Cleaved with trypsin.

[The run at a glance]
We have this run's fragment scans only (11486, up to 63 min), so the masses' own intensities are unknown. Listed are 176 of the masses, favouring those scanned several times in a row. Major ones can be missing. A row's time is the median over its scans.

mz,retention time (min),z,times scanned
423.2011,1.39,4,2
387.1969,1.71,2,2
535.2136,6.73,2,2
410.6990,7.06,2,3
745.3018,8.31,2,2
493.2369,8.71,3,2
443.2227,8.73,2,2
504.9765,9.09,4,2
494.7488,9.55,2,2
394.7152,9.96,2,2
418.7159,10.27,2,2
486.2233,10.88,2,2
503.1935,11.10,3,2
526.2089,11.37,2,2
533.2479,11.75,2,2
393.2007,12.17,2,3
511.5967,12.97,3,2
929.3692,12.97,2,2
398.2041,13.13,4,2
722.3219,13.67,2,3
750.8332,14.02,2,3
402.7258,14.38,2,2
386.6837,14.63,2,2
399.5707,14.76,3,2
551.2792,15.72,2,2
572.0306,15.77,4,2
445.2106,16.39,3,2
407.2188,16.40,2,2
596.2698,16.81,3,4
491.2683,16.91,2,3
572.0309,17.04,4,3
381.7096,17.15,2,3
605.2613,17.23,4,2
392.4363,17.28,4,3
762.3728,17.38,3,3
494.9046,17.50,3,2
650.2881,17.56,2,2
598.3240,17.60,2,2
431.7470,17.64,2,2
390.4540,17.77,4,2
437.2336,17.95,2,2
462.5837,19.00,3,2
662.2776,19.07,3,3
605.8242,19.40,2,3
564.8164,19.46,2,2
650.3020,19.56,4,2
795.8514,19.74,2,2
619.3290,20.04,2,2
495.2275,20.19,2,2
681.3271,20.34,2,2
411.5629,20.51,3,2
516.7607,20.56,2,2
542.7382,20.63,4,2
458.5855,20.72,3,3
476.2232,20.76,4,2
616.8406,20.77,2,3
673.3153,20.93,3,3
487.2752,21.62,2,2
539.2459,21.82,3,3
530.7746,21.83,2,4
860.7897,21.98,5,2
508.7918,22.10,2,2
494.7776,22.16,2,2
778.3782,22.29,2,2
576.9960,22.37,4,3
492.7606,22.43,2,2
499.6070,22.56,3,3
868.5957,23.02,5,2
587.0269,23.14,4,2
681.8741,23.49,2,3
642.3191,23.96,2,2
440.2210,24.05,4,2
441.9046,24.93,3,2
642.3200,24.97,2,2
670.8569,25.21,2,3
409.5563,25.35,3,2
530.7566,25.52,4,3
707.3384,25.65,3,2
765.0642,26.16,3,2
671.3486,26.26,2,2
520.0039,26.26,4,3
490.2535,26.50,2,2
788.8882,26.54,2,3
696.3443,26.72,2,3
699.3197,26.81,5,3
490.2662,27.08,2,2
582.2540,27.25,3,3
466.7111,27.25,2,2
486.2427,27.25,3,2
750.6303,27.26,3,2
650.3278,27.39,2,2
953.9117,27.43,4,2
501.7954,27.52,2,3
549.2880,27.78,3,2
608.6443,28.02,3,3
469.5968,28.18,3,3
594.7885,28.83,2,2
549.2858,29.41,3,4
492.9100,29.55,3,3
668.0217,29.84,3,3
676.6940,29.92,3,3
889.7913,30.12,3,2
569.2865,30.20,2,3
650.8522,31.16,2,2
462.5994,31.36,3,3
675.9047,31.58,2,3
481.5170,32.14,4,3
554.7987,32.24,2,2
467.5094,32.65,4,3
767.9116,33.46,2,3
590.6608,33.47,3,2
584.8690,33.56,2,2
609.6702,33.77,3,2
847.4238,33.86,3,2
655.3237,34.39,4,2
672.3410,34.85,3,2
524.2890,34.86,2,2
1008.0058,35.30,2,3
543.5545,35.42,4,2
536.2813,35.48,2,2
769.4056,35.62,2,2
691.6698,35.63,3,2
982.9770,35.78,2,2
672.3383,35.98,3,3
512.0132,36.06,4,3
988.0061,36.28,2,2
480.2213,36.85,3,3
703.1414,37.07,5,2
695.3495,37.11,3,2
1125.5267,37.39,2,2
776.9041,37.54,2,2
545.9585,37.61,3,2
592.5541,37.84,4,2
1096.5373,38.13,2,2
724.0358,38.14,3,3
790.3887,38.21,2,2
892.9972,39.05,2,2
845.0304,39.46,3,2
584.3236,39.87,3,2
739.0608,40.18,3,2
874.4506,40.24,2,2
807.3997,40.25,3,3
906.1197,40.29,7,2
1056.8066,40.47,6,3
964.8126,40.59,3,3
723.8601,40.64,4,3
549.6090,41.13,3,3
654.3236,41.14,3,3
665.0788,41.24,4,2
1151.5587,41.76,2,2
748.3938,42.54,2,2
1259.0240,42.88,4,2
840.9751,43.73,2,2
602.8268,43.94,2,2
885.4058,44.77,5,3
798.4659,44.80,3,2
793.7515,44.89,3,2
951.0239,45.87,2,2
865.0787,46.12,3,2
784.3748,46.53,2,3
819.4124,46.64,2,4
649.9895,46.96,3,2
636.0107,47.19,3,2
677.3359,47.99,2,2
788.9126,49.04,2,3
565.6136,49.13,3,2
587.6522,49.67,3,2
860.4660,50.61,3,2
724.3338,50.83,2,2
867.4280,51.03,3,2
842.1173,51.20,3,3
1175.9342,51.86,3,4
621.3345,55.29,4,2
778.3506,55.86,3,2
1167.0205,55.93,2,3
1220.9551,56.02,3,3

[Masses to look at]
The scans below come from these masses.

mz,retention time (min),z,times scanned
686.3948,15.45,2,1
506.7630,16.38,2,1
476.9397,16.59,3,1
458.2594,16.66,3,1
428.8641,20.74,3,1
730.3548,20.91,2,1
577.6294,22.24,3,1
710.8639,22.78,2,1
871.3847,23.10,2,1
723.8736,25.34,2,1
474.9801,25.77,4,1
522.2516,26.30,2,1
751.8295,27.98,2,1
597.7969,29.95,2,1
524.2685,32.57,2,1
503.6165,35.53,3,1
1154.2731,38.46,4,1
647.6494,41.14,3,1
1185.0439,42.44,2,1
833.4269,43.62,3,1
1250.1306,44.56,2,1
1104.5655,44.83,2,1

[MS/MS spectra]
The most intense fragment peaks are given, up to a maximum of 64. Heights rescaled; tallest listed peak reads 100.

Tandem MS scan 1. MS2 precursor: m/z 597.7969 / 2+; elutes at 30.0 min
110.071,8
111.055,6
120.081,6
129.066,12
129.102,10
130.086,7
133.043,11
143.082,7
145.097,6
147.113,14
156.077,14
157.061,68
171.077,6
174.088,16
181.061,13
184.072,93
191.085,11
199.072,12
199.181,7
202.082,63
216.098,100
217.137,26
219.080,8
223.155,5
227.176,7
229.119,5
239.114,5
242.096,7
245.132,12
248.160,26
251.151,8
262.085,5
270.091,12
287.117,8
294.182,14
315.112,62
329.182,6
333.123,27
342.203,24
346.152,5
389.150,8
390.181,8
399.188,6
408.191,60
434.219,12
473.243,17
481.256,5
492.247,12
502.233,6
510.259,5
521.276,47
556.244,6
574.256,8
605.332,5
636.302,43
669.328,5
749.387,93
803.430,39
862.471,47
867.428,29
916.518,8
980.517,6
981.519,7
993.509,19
Peak assignments: 147.113 = y1 | 248.160 = y2 | 408.191 = y3 | 521.276 = y4 | 636.302 = y5 | 749.387 = y6 | 862.471 = y7 | 993.509 = y8 | 202.082 = b2 | 333.123 = b3 | 129.102 = y1-H2O | 130.086 = y1-NH3 | 390.181 = y3-H2O | 184.072 = b2-H2O | 315.112 = b3-H2O | 174.088 = a2 | 191.085 = SM-CO internal | 199.181 = IL-CO internal | 217.137 = MI-CO internal | 219.080 = SM internal | 227.176 = IL internal | 229.119 = LD internal | 245.132 = MI internal | 262.085 = C(+57.02)T internal | 342.203 = ILD internal | 389.150 = DIC(+57.02) internal | 473.243 = MILD internal | 502.233 = LDIC(+57.02) internal | 133.043 = C(cam) immonium
Possible peptides:
#1 (+57.02)-GSMILDIC(+57.02)TK, 70%

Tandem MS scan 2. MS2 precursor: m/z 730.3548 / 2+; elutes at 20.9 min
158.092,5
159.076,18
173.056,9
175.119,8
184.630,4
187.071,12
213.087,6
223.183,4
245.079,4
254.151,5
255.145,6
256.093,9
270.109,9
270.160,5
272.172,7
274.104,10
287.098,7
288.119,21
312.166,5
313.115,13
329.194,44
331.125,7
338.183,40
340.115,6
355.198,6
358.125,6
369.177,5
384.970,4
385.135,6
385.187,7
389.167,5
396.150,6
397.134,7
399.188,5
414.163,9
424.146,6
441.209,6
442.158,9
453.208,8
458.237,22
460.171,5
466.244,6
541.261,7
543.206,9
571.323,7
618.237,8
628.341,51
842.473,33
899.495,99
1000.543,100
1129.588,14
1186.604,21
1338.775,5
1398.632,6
Peak assignments: 175.119 = y1 | 272.172 = y2 | 329.194 = y3 | 458.237 = y4 | 571.323 = y5 | 628.341 = y6 | 842.473 = y8 | 899.495 = y9 | 1000.543 = y10 | 1129.588 = y11 | 1186.604 = y12 | 173.056 = b2 | 274.104 = b3 | 331.125 = b4 | 460.171 = b5 | 618.237 = b7 | 158.092 = y1-NH3 | 255.145 = y2-NH3 | 312.166 = y3-NH3 | 441.209 = y4-NH3 | 256.093 = b3-H2O | 313.115 = b4-H2O | 442.158 = b5-H2O | 543.206 = b6-H2O | 159.076 = TG internal | 187.071 = GE internal | 270.109 = TGE-H2O internal | 288.119 = TGE internal | 389.167 = TGET internal
Possible peptides:
#1 GDTGETGITGIEGPR, 99%

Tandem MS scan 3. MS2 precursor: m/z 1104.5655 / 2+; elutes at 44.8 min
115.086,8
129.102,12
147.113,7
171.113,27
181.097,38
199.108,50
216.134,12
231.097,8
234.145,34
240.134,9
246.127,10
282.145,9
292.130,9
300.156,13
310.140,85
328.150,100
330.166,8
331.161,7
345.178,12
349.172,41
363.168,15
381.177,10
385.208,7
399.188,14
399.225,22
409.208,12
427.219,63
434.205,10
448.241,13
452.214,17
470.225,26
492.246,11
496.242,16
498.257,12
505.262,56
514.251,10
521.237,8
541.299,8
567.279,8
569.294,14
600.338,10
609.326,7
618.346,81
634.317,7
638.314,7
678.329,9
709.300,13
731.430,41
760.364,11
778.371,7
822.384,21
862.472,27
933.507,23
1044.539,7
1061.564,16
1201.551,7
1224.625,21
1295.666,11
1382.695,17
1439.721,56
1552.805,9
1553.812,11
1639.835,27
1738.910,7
Peak assignments: 147.113 = y1 | 234.145 = y2 | 349.172 = y3 | 448.241 = y4 | 505.262 = y5 | 618.346 = y6 | 731.430 = y7 | 862.472 = y8 | 933.507 = y9 | 1061.564 = y10 | 1224.625 = y11 | 1295.666 = y12 | 1382.695 = y13 | 1439.721 = y14 | 1552.805 = y15 | 1639.835 = y16 | 1738.910 = y17 | 240.134 = b3 | 470.225 = b5 | 569.294 = b6 | 129.102 = y1-H2O | 216.134 = y2-H2O | 331.161 = y3-H2O | 600.338 = y6-H2O | 1044.539 = y10-NH3 | 452.214 = b5-H2O | 638.314 = b7-H2O | 115.086 = a2 | 541.299 = a6 | 171.113 = LG internal | 181.097 = PT-H2O internal | 199.108 = PT internal | 231.097 = TE internal | 292.130 = YQ internal | 310.140 = PTE-H2O internal | 328.150 = PTE internal | 330.166 = TEV internal | 345.178 = SLGS internal | 363.168 = AYQ internal | 385.208 = LGVD internal | 399.188 = APTE internal | 427.219 = PTEV internal | 434.205 = AYQA internal | 514.251 = PTEVS internal | 1553.812 = y15 iso1
Possible peptides:
#1 AAPTEVSLGSAYQAMILGVDSK, 99%

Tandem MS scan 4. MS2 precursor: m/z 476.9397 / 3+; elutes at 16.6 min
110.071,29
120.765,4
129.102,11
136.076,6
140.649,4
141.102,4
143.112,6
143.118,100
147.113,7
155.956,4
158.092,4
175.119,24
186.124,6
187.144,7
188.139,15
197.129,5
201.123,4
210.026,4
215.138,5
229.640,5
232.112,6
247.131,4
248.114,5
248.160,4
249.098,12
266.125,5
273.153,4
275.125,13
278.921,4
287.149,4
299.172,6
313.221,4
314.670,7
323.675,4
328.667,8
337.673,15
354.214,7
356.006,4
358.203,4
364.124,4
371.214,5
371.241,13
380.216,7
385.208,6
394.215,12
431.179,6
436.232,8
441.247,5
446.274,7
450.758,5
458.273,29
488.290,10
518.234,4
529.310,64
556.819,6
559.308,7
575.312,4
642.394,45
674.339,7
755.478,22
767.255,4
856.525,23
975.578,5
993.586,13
Peak assignments: 175.119 = y1 | 371.241 = y3 | 186.124 = y3 2+ | 458.273 = y4 | 229.640 = y4 2+ | 529.310 = y5 | 642.394 = y6 | 755.478 = y7 | 856.525 = y8 | 993.586 = y9 | 299.172 = b2 | 436.232 = b3 | 287.149 = b4 2+ | 674.339 = b5 | 337.673 = b5 2+ | 394.215 = b6 2+ | 450.758 = b7 2+ | 158.092 = y1-NH3 | 354.214 = y3-NH3 | 441.247 = y4-NH3 | 975.578 = y9-H2O | 488.290 = y9-H2O 2+ | 556.819 = y10-H2O 2+ | 328.667 = b5-H2O 2+ | 385.208 = b6-H2O 2+ | 143.118 = a1 | 187.144 = TL-CO internal | 197.129 = PV internal | 215.138 = TL internal | 247.131 = HH-CO internal | 266.125 = QH internal | 275.125 = HH internal | 110.071 = H immonium
Possible peptides:
#1 (+57.02)-IQHHTLLASPVR, 65%
#2 IQH(+57.02)HTLLASPVR, 5%
Same sequence; the site is what is uncertain.

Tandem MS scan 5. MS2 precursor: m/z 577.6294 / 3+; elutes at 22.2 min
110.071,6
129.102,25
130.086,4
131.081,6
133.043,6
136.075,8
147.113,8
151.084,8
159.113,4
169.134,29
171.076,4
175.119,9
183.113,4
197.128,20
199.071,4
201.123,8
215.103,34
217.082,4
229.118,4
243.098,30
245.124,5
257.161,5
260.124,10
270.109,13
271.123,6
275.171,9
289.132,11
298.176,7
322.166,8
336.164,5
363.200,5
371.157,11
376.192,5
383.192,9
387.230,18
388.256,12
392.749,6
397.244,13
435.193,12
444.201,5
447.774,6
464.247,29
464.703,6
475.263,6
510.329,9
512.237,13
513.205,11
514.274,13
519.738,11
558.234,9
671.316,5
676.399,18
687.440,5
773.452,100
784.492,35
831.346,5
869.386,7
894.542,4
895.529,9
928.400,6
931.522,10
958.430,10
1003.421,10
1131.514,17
Peak assignments: 175.119 = y1 | 363.200 = y3 | 464.247 = y4 | 676.399 = y6 | 773.452 = y7 | 387.230 = y7 2+ | 931.522 = y9 | 289.132 = b2 | 558.234 = b5 | 671.316 = b6 | 336.164 = b6 2+ | 444.201 = b8 2+ | 958.430 = b9 | 245.124 = y2-NH3 | 271.123 = b2-H2O | 869.386 = b8-H2O | 435.193 = b8-H2O 2+ | 133.043 = a1 | 270.109 = PGD internal | 383.192 = PGDL internal | 512.237 = PGDLE internal
Possible peptides:
#1 C(+57.02)KPGDLESAPVLTTSR, 99%

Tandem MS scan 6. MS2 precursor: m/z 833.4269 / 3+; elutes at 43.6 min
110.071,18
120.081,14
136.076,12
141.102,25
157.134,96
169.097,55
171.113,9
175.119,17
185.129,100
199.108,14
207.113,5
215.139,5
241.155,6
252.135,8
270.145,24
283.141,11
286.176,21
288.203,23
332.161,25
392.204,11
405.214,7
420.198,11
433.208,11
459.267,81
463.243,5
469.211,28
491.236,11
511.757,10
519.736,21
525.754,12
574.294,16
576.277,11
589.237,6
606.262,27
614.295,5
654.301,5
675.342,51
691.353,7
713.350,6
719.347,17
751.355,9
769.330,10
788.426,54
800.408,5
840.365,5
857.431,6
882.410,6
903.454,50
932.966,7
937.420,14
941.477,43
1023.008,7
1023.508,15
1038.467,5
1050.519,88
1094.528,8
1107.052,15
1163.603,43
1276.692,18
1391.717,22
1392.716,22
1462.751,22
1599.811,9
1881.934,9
Peak assignments: 175.119 = y1 | 288.203 = y2 | 459.267 = y4 | 574.294 = y5 | 675.342 = y6 | 788.426 = y7 | 903.454 = y8 | 1050.519 = y9 | 1163.603 = y10 | 1276.692 = y11 | 1391.717 = y12 | 1462.751 = y13 | 1599.811 = y14 | 800.408 = y14 2+ | 857.431 = y15 2+ | 1881.934 = y17 | 941.477 = y17 2+ | 1023.008 = y18 2+ | 1107.052 = y20 2+ | 185.129 = b2 | 286.176 = b3 | 932.966 = y17-NH3 2+ | 157.134 = a2 | 141.102 = PA-CO internal | 169.097 = PA internal | 171.113 = TP-CO internal | 199.108 = TP internal | 215.139 = IT internal | 252.135 = TPA-H2O internal | 270.145 = TPA internal | 283.141 = PAN internal | 332.161 = PAY internal | 420.198 = PANH internal | 433.208 = TPAY internal | 491.236 = PANHA internal | 606.262 = PANHAD internal | 614.295 = PAYPAN internal | 110.071 = H immonium | 120.081 = F immonium | 136.076 = Y immonium | 1023.508 = y18 2+ iso1 | 1392.716 = y12 iso1
Possible peptides:
#1 AITPAYPANHADIIFDITDGNLR, 99%

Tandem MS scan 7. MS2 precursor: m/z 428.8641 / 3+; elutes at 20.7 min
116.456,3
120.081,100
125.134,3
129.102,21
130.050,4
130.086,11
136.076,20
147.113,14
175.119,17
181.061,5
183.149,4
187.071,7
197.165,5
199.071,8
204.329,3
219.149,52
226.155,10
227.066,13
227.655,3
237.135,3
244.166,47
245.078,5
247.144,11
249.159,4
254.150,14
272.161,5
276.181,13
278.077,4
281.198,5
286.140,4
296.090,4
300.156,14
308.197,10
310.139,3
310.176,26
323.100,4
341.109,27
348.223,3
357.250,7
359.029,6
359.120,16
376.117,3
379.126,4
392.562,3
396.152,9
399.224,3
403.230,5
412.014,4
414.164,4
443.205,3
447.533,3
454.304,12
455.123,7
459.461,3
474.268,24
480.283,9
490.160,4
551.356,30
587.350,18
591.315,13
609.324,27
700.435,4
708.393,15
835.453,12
Peak assignments: 147.113 = y1 | 244.166 = y2 | 357.250 = y3 | 454.304 = y4 | 227.655 = y4 2+ | 551.356 = y5 | 276.181 = y5 2+ | 245.078 = b2 | 359.120 = b3 | 490.160 = b4 | 129.102 = y1-H2O | 130.086 = y1-NH3 | 226.155 = y2-H2O | 227.066 = b2-H2O | 341.109 = b3-H2O | 308.197 = PPL internal | 310.139 = DPP internal | 376.117 = MED internal
Possible peptides:
#1 EDNMEDPPLPK, 99%

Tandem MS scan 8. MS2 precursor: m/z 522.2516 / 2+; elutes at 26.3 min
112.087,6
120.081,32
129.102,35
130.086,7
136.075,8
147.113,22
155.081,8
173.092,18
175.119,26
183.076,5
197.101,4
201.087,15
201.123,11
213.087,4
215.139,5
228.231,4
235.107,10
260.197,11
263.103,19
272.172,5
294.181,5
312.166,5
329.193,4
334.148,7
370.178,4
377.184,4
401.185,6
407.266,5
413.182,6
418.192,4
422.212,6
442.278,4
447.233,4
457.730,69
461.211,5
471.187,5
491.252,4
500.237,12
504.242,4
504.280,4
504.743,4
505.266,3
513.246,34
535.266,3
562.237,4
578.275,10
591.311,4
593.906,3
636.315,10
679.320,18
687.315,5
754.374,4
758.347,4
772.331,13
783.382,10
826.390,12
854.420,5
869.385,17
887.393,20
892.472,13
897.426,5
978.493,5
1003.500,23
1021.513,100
Peak assignments: no ion series assigned
Possible peptides: unidentified

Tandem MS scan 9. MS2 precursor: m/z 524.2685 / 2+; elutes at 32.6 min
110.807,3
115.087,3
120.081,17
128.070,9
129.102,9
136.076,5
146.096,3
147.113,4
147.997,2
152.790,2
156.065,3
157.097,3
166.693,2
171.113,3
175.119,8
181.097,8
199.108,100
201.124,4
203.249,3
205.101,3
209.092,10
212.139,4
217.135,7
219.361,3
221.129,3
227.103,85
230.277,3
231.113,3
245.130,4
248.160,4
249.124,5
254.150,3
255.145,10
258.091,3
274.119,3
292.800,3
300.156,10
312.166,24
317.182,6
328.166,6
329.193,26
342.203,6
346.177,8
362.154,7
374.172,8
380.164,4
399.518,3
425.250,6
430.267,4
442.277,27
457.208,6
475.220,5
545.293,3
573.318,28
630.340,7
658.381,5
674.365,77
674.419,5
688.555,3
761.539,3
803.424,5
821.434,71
Peak assignments: 175.119 = y1 | 329.193 = y3 | 442.277 = y4 | 573.318 = y5 | 674.365 = y6 | 821.434 = y7 | 156.065 = b1 | 227.103 = b2 | 374.172 = b3 | 475.220 = b4 | 255.145 = y2-NH3 | 312.166 = y3-NH3 | 425.250 = y4-NH3 | 803.424 = y7-H2O | 209.092 = b2-H2O | 457.208 = b4-H2O | 128.070 = a1 | 199.108 = a2 | 346.177 = a3 | 171.113 = IG internal | 217.135 = MI-CO internal | 221.129 = FT-CO internal | 231.113 = FT-H2O internal | 245.130 = MI internal | 249.124 = FT internal | 362.154 = FTM-H2O internal | 380.164 = FTM internal | 120.081 = F immonium
Possible peptides:
#1 (+26.02)-EAFTMIGPR, 90%

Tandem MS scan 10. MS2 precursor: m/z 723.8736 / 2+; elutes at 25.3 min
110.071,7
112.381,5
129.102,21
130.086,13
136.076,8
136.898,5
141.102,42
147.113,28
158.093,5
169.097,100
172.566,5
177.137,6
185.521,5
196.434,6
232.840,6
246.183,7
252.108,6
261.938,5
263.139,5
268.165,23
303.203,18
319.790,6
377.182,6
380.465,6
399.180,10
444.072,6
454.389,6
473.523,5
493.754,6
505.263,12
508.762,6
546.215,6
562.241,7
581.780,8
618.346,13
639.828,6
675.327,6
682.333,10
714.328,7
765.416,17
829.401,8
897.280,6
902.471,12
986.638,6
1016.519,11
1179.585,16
Peak assignments: 147.113 = y1 | 246.183 = y2 | 303.203 = y3 | 505.263 = y5 | 618.346 = y6 | 765.416 = y7 | 902.471 = y8 | 1016.519 = y9 | 508.762 = y9 2+ | 1179.585 = y10 | 639.828 = y11 2+ | 169.097 = b2 | 268.165 = b3 | 682.333 = b6 | 829.401 = b7 | 129.102 = y1-H2O | 130.086 = y1-NH3 | 581.780 = y10-NH3 2+ | 141.102 = a2 | 252.108 = NH internal | 263.139 = VY internal | 377.182 = VYN internal | 399.180 = NHF internal | 562.241 = YNHF internal | 110.071 = H immonium | 136.076 = Y immonium
Possible peptides:
#1 (+26.02)-AAVYNHFISDGVK, 85%

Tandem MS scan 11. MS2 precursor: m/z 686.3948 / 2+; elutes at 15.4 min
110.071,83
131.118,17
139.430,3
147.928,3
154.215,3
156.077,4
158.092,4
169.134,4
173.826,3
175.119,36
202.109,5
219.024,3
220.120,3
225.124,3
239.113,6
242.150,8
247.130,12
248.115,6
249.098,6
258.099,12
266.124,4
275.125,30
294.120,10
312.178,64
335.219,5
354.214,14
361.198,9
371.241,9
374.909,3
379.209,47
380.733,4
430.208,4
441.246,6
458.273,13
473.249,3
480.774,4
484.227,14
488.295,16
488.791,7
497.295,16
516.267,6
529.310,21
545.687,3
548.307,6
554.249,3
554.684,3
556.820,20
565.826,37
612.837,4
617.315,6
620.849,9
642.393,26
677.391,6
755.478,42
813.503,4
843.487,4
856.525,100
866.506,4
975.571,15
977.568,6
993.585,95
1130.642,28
Peak assignments: 175.119 = y1 | 371.241 = y3 | 458.273 = y4 | 529.310 = y5 | 642.393 = y6 | 755.478 = y7 | 856.525 = y8 | 993.585 = y9 | 497.295 = y9 2+ | 1130.642 = y10 | 565.826 = y10 2+ | 242.150 = b2 | 379.209 = b3 | 516.267 = b4 | 617.315 = b5 | 843.487 = b7 | 158.092 = y1-NH3 | 354.214 = y3-NH3 | 441.246 = y4-NH3 | 975.571 = y9-H2O | 488.295 = y9-H2O 2+ | 556.820 = y10-H2O 2+ | 620.849 = y11-H2O 2+ | 225.124 = b2-NH3 | 361.198 = b3-H2O | 677.391 = precursor-H2O 2+ | 239.113 = HT internal | 247.130 = HH-CO internal | 266.124 = QH internal | 275.125 = HH internal | 110.071 = H immonium
Possible peptides:
#1 IQHHTLLASPVR, 99%

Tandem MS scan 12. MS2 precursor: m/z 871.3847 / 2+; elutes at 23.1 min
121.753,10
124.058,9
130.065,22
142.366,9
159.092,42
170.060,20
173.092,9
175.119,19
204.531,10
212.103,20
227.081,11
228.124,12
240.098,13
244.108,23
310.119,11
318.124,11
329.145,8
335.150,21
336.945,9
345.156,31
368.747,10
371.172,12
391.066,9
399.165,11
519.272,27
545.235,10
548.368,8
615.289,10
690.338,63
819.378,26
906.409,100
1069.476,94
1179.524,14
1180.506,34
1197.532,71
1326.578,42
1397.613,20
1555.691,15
Peak assignments: 175.119 = y1 | 335.150 = y2 | 519.272 = y4 | 690.338 = y6 | 819.378 = y7 | 906.409 = y8 | 1069.476 = y9 | 1197.532 = y10 | 1326.578 = y11 | 1397.613 = y12 | 1555.691 = y14 | 244.108 = b2 | 345.156 = b3 | 545.235 = b5 | 318.124 = y2-NH3 | 1179.524 = y10-H2O | 1180.506 = y10-NH3 | 173.092 = TA internal | 329.145 = AEQ internal | 159.092 = W immonium
Possible peptides:
#1 WGTAEQYSEGNALC(+57.02)R, 99%

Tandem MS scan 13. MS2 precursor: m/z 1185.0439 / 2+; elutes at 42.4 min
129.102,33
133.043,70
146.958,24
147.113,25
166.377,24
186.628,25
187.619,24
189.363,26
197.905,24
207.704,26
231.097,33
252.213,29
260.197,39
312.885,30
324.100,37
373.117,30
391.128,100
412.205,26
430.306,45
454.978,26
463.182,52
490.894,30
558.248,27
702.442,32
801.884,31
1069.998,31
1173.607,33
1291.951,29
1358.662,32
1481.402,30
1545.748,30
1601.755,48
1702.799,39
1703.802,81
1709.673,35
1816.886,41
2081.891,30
Peak assignments: 147.113 = y1 | 260.197 = y2 | 430.306 = y4 | 1358.662 = y13 | 1601.755 = y15 | 1702.799 = y16 | 1069.998 = y19 2+ | 231.097 = b2 | 391.128 = b3 | 129.102 = y1-H2O | 373.117 = b3-H2O | 133.043 = C(cam) immonium
Possible peptides:
#1 TEC(+57.02)YITGWGETQGTFGEGLLK + a sodium ion in place of a proton (+21.982 Da) (site open), 40%

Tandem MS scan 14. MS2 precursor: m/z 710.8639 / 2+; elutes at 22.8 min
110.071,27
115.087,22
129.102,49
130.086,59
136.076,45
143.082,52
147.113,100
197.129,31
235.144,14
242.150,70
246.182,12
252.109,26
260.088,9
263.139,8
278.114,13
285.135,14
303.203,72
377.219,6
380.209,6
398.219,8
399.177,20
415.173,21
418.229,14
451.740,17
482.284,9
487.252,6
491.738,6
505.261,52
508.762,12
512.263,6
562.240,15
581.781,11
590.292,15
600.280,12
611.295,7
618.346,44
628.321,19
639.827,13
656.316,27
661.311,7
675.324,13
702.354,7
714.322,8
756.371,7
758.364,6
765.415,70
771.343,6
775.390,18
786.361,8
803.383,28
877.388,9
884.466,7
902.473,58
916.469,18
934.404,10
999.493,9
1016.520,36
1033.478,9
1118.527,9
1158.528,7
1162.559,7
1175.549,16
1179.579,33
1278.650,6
Compared with scan 10, the neutral mass is about 26.02 Da lighter. The peaks in common include that scan's y5, y6, y7, y8, y9, y9 2+, y10 and y11 2+. Moved by the same mass: that scan's b2 to 143.082, b3 to 242.150, b6 to 656.316, b7 to 803.383.
Peak assignments: 147.113 = y1 | 246.182 = y2 | 303.203 = y3 | 418.229 = y4 | 505.261 = y5 | 618.346 = y6 | 765.415 = y7 | 902.473 = y8 | 451.740 = y8 2+ | 1016.520 = y9 | 508.762 = y9 2+ | 1179.579 = y10 | 590.292 = y10 2+ | 1278.650 = y11 | 639.827 = y11 2+ | 143.082 = b2 | 242.150 = b3 | 656.316 = b6 | 803.383 = b7 | 916.469 = b8 | 1118.527 = b10 | 1175.549 = b11 | 129.102 = y1-H2O | 130.086 = y1-NH3 | 487.252 = y5-H2O | 884.466 = y8-H2O | 999.493 = y9-NH3 | 1162.559 = y10-NH3 | 581.781 = y10-NH3 2+ | 786.361 = b7-NH3 | 1158.528 = b11-NH3 | 115.087 = a2 | 628.321 = a6 | 775.390 = a7 | 702.354 = precursor-NH3 2+ | 235.144 = VY-CO internal | 252.109 = NH internal | 260.088 = SDG internal | 263.139 = VY internal | 278.114 = YN internal | 285.135 = HF internal | 398.219 = HFI internal | 399.177 = NHF internal | 415.173 = YNH internal | 512.263 = NHFI internal | 562.240 = YNHF internal | 110.071 = H immonium | 136.076 = Y immonium
Possible peptides:
#1 AAVYNHFISDGVK, 99%

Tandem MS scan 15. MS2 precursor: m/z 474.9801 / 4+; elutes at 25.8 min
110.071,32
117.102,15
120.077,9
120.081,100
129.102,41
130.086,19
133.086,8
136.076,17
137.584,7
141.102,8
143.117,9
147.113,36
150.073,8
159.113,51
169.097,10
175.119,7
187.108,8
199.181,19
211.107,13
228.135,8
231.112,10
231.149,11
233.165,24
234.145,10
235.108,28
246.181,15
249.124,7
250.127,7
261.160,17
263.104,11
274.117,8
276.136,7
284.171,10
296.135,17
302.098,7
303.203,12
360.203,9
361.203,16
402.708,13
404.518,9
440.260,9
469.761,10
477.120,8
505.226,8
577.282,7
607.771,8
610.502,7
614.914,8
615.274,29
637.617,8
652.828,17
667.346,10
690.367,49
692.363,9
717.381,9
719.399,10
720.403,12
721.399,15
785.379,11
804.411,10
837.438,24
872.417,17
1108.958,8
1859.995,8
Peak assignments: 147.113 = y1 | 284.171 = y2 | 615.274 = y5 | 785.379 = y7 | 872.417 = y8 | 692.363 = b6 | 129.102 = y1-H2O | 130.086 = y1-NH3 | 302.098 = DAD internal | 110.071 = H immonium | 120.081 = F immonium
Possible peptides:
#1 KIFTSDADFSGITDDHK, 90%

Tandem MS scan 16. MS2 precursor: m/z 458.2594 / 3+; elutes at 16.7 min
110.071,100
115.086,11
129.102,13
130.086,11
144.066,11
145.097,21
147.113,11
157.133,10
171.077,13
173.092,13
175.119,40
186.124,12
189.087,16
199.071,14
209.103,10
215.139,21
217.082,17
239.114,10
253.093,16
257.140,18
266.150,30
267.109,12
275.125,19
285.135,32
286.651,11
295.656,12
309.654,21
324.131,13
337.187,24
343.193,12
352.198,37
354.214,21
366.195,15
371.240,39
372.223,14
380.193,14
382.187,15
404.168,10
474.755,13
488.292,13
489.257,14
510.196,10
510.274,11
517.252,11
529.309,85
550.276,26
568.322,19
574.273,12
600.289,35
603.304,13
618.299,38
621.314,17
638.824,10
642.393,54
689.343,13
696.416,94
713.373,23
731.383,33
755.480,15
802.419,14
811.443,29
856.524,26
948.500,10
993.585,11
Relative to scan 11, this peptide measures about 0.98 Da heavier. Recurring here: that scan's y1, y3, y5, y6, y7, y8 and y9. Shifted by that mass: scan 11's b3 to 380.193, b4 to 517.252, b5 to 618.299.
Peak assignments: 175.119 = y1 | 371.240 = y3 | 186.124 = y3 2+ | 529.309 = y5 | 642.393 = y6 | 755.480 = y7 | 856.524 = y8 | 993.585 = y9 | 380.193 = b3 | 517.252 = b4 | 618.299 = b5 | 309.654 = b5 2+ | 731.383 = b6 | 366.195 = b6 2+ | 354.214 = y3-NH3 | 488.292 = y9-H2O 2+ | 600.289 = b5-H2O | 713.373 = b6-H2O | 215.139 = a2 | 352.198 = a3 | 489.257 = a4 | 239.114 = HT internal | 267.109 = Q(+0.98)H internal | 275.125 = HH internal | 404.168 = Q(+0.98)HH internal | 110.071 = H immonium
Possible peptides:
#1 IQ(+0.98)HHTLLASPVR, 95%

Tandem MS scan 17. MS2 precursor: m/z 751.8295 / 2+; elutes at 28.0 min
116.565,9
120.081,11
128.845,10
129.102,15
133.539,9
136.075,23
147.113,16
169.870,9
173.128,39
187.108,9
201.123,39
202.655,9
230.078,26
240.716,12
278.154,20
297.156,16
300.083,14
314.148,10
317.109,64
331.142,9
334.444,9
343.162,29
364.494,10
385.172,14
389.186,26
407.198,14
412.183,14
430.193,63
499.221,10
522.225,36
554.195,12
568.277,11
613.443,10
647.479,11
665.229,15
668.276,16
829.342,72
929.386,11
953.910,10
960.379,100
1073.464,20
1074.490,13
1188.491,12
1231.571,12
Peak assignments: 147.113 = y1 | 278.154 = y2 | 407.198 = y3 | 522.225 = y4 | 829.342 = y7 | 960.379 = y8 | 1073.464 = y9 | 1188.491 = y10 | 201.123 = b2 | 430.193 = b4 | 129.102 = y1-H2O | 389.186 = y3-H2O | 297.156 = b3-H2O | 412.183 = b4-H2O | 173.128 = a2 | 230.078 = ND internal | 317.109 = SND internal | 343.162 = NDI internal | 136.075 = Y immonium
Possible peptides:
#1 LSNDIMGSYDEMK, 99%

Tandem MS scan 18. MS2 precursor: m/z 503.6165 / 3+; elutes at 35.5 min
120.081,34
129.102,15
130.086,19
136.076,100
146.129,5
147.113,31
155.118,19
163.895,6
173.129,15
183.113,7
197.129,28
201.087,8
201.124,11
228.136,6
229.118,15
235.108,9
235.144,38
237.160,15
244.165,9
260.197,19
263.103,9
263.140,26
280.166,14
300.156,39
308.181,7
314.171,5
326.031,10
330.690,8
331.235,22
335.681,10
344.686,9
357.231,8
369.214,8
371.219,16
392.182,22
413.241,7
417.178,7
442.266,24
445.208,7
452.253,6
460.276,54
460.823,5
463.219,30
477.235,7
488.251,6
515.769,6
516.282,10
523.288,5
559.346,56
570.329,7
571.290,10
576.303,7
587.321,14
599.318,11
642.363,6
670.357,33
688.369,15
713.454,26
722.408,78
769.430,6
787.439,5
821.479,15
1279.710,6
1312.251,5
Peak assignments: 147.113 = y1 | 260.197 = y2 | 331.235 = y3 | 460.276 = y4 | 559.346 = y5 | 722.408 = y6 | 821.479 = y7 | 369.214 = b3 | 516.282 = b4 | 587.321 = b5 | 688.369 = b6 | 344.686 = b6 2+ | 787.439 = b7 | 129.102 = y1-H2O | 130.086 = y1-NH3 | 442.266 = y4-H2O | 237.160 = b2-NH3 | 670.357 = b6-H2O | 335.681 = b6-H2O 2+ | 769.430 = b7-H2O | 173.129 = TV-CO internal | 183.113 = TV-H2O internal | 201.087 = EA internal | 201.124 = TV internal | 229.118 = VE internal | 235.108 = DF-CO internal | 235.144 = VY-CO internal | 263.103 = DF internal | 263.140 = VY internal | 300.156 = VEA internal | 314.171 = EAI internal | 392.182 = YVE internal | 413.241 = VEAI internal | 463.219 = YVEA internal | 120.081 = F immonium | 136.076 = Y immonium
Possible peptides:
#1 (+26.02)-VKDFATVYVEAIK, 85%

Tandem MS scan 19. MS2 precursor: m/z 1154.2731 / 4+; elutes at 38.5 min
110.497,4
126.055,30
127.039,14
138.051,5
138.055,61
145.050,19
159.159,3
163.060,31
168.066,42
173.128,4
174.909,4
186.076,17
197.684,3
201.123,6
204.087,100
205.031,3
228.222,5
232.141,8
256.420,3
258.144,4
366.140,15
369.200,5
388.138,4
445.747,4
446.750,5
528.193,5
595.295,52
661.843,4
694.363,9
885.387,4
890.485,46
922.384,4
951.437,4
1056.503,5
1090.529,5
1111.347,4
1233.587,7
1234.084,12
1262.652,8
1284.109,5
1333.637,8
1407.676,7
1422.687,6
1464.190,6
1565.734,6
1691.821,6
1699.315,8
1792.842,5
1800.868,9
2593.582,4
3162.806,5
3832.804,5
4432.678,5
Peak assignments: 232.141 = y2 | 369.200 = y3 | 595.295 = y5 | 694.363 = y6 | 890.485 = y8 | 445.747 = y8 2+ | 1262.652 = y12 | 1422.687 = y13 | 1792.842 = y16 | 1233.587 = y23 2+ | 1333.637 = y25 2+ | 1464.190 = y27 2+ | 201.123 = b2 | 258.144 = b3 | 173.128 = a2 | 138.055 = HexNAc fragment oxonium | 168.066 = HexNAc-2H2O oxonium | 186.076 = HexNAc-H2O oxonium | 204.087 = HexNAc oxonium | 366.140 = HexHexNAc oxonium | 528.193 = Hex2HexNAc oxonium | 1699.315 = Y0 2+ | 1800.868 = Y1 2+ | 1234.084 = y23 2+ iso1
Possible peptides:
#1 SLGNVN(+1216.42)FTVSAEAVESQELC(+57.02)GSEVPVVPEHGR, 90%

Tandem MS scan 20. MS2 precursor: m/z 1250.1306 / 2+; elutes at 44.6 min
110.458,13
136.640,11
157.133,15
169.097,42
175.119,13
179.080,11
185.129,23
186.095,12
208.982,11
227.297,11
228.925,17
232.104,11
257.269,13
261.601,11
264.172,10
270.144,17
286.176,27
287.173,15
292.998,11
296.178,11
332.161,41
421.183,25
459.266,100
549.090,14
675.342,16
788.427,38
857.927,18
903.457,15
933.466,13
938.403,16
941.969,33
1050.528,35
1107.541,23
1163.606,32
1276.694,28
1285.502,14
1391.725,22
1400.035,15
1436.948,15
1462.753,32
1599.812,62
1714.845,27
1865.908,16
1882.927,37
Against scan 6, this peptide measures about 0.99 Da heavier. The peaks in common include scan 6's y7, y8, y9, y10, y11, y12, y13 and y14. Moved by the same mass, divided by the ion's charge: scan 6's y15 2+ to 857.927, y17 to 1882.927, y17 2+ to 941.969, y20 2+ to 1107.541.
Peak assignments: 175.119 = y1 | 459.266 = y4 | 675.342 = y6 | 788.427 = y7 | 903.457 = y8 | 1050.528 = y9 | 1163.606 = y10 | 1276.694 = y11 | 1391.725 = y12 | 1462.753 = y13 | 1599.812 = y14 | 1714.845 = y15 | 857.927 = y15 2+ | 1882.927 = y17 | 941.969 = y17 2+ | 1107.541 = y20 2+ | 185.129 = b2 | 286.176 = b3 | 1865.908 = y17-NH3 | 933.466 = y17-NH3 2+ | 157.133 = a2 | 169.097 = PA internal | 270.144 = TPA internal | 332.161 = PAY internal | 421.183 = PAN(+0.98)H internal
Possible peptides:
#1 AITPAYPAN(+0.98)HADIIFDITDGNLR, 99%

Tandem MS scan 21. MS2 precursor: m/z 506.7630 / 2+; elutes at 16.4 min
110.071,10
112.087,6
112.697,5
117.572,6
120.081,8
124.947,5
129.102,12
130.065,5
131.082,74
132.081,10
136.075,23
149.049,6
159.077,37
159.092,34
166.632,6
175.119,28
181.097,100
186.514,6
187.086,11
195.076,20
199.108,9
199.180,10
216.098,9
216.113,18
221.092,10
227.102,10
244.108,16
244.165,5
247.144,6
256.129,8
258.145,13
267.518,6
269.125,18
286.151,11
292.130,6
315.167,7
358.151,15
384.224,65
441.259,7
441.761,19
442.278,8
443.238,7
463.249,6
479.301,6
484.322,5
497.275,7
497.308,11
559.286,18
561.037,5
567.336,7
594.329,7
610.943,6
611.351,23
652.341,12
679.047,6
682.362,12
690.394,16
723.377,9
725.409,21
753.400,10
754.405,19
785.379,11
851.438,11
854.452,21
Peak assignments: no ion series assigned
Possible peptides: not identified

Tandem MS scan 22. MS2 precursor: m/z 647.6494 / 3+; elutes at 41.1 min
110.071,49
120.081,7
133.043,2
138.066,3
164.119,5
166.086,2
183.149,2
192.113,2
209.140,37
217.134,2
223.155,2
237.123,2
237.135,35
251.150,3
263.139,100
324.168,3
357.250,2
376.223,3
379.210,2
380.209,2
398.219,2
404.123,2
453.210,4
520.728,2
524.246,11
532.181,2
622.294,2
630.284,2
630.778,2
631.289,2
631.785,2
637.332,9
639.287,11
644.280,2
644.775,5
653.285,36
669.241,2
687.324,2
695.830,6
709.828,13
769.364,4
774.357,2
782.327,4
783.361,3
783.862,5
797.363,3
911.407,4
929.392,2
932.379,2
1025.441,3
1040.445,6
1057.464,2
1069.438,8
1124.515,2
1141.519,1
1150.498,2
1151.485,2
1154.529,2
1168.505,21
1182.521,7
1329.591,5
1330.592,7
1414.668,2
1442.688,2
Peak assignments: 166.086 = y1 | 263.139 = y2 | 376.223 = y3 | 237.135 = b2 | 324.168 = b3 | 453.210 = b4 | 524.246 = b5 | 637.332 = b6 | 797.363 = b7 | 911.407 = b8 | 1040.445 = b9 | 520.728 = b9 2+ | 1168.505 = b10 | 653.285 = b11 2+ | 709.828 = b12 2+ | 783.361 = b13 2+ | 1150.498 = b10-H2O | 1151.485 = b10-NH3 | 644.280 = b11-H2O 2+ | 644.775 = b11-NH3 2+ | 774.357 = b13-H2O 2+ | 209.140 = a2 | 769.364 = a7 | 223.155 = HL-CO internal | 251.150 = HL internal | 379.210 = QHL internal | 398.219 = HLF internal | 404.123 = C(+57.02)NE internal | 532.181 = C(+57.02)NEQ internal | 110.071 = H immonium | 120.081 = F immonium | 133.043 = C(cam) immonium | 783.862 = b13 2+ iso1
Possible peptides:
#1 HVSEAIC(+57.02)NEQHLFLPF, 99%

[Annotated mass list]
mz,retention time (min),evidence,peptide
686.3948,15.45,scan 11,IQHHTLLASPVR
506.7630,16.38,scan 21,unlabelled
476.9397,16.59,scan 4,(+57.02)-IQHHTLLASPVR (uncertain)
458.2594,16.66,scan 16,IQ(+0.98)HHTLLASPVR
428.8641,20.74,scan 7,EDNMEDPPLPK
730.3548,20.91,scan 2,GDTGETGITGIEGPR
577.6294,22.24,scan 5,C(+57.02)KPGDLESAPVLTTSR
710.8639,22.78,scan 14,AAVYNHFISDGVK
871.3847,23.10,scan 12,WGTAEQYSEGNALC(+57.02)R
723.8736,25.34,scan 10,(+26.02)-AAVYNHFISDGVK
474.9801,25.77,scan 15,KIFTSDADFSGITDDHK
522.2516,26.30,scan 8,unlabelled
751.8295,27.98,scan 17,LSNDIMGSYDEMK
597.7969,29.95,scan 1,(+57.02)-GSMILDIC(+57.02)TK (uncertain)
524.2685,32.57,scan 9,(+26.02)-EAFTMIGPR
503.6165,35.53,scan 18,(+26.02)-VKDFATVYVEAIK
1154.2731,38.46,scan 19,SLGNVN(+1216.42)FTVSAEAVESQELC(+57.02)GSEVPVVPEHGR
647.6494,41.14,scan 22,HVSEAIC(+57.02)NEQHLFLPF
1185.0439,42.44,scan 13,"TEC(+57.02)YITGWGETQGTFGEGLLK, carrying a sodium ion in place of a proton (+21.982 Da) at an undetermined site (only a guess)"
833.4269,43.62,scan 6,AITPAYPANHADIIFDITDGNLR
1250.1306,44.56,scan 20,AITPAYPAN(+0.98)HADIIFDITDGNLR
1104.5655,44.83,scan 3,AAPTEVSLGSAYQAMILGVDSK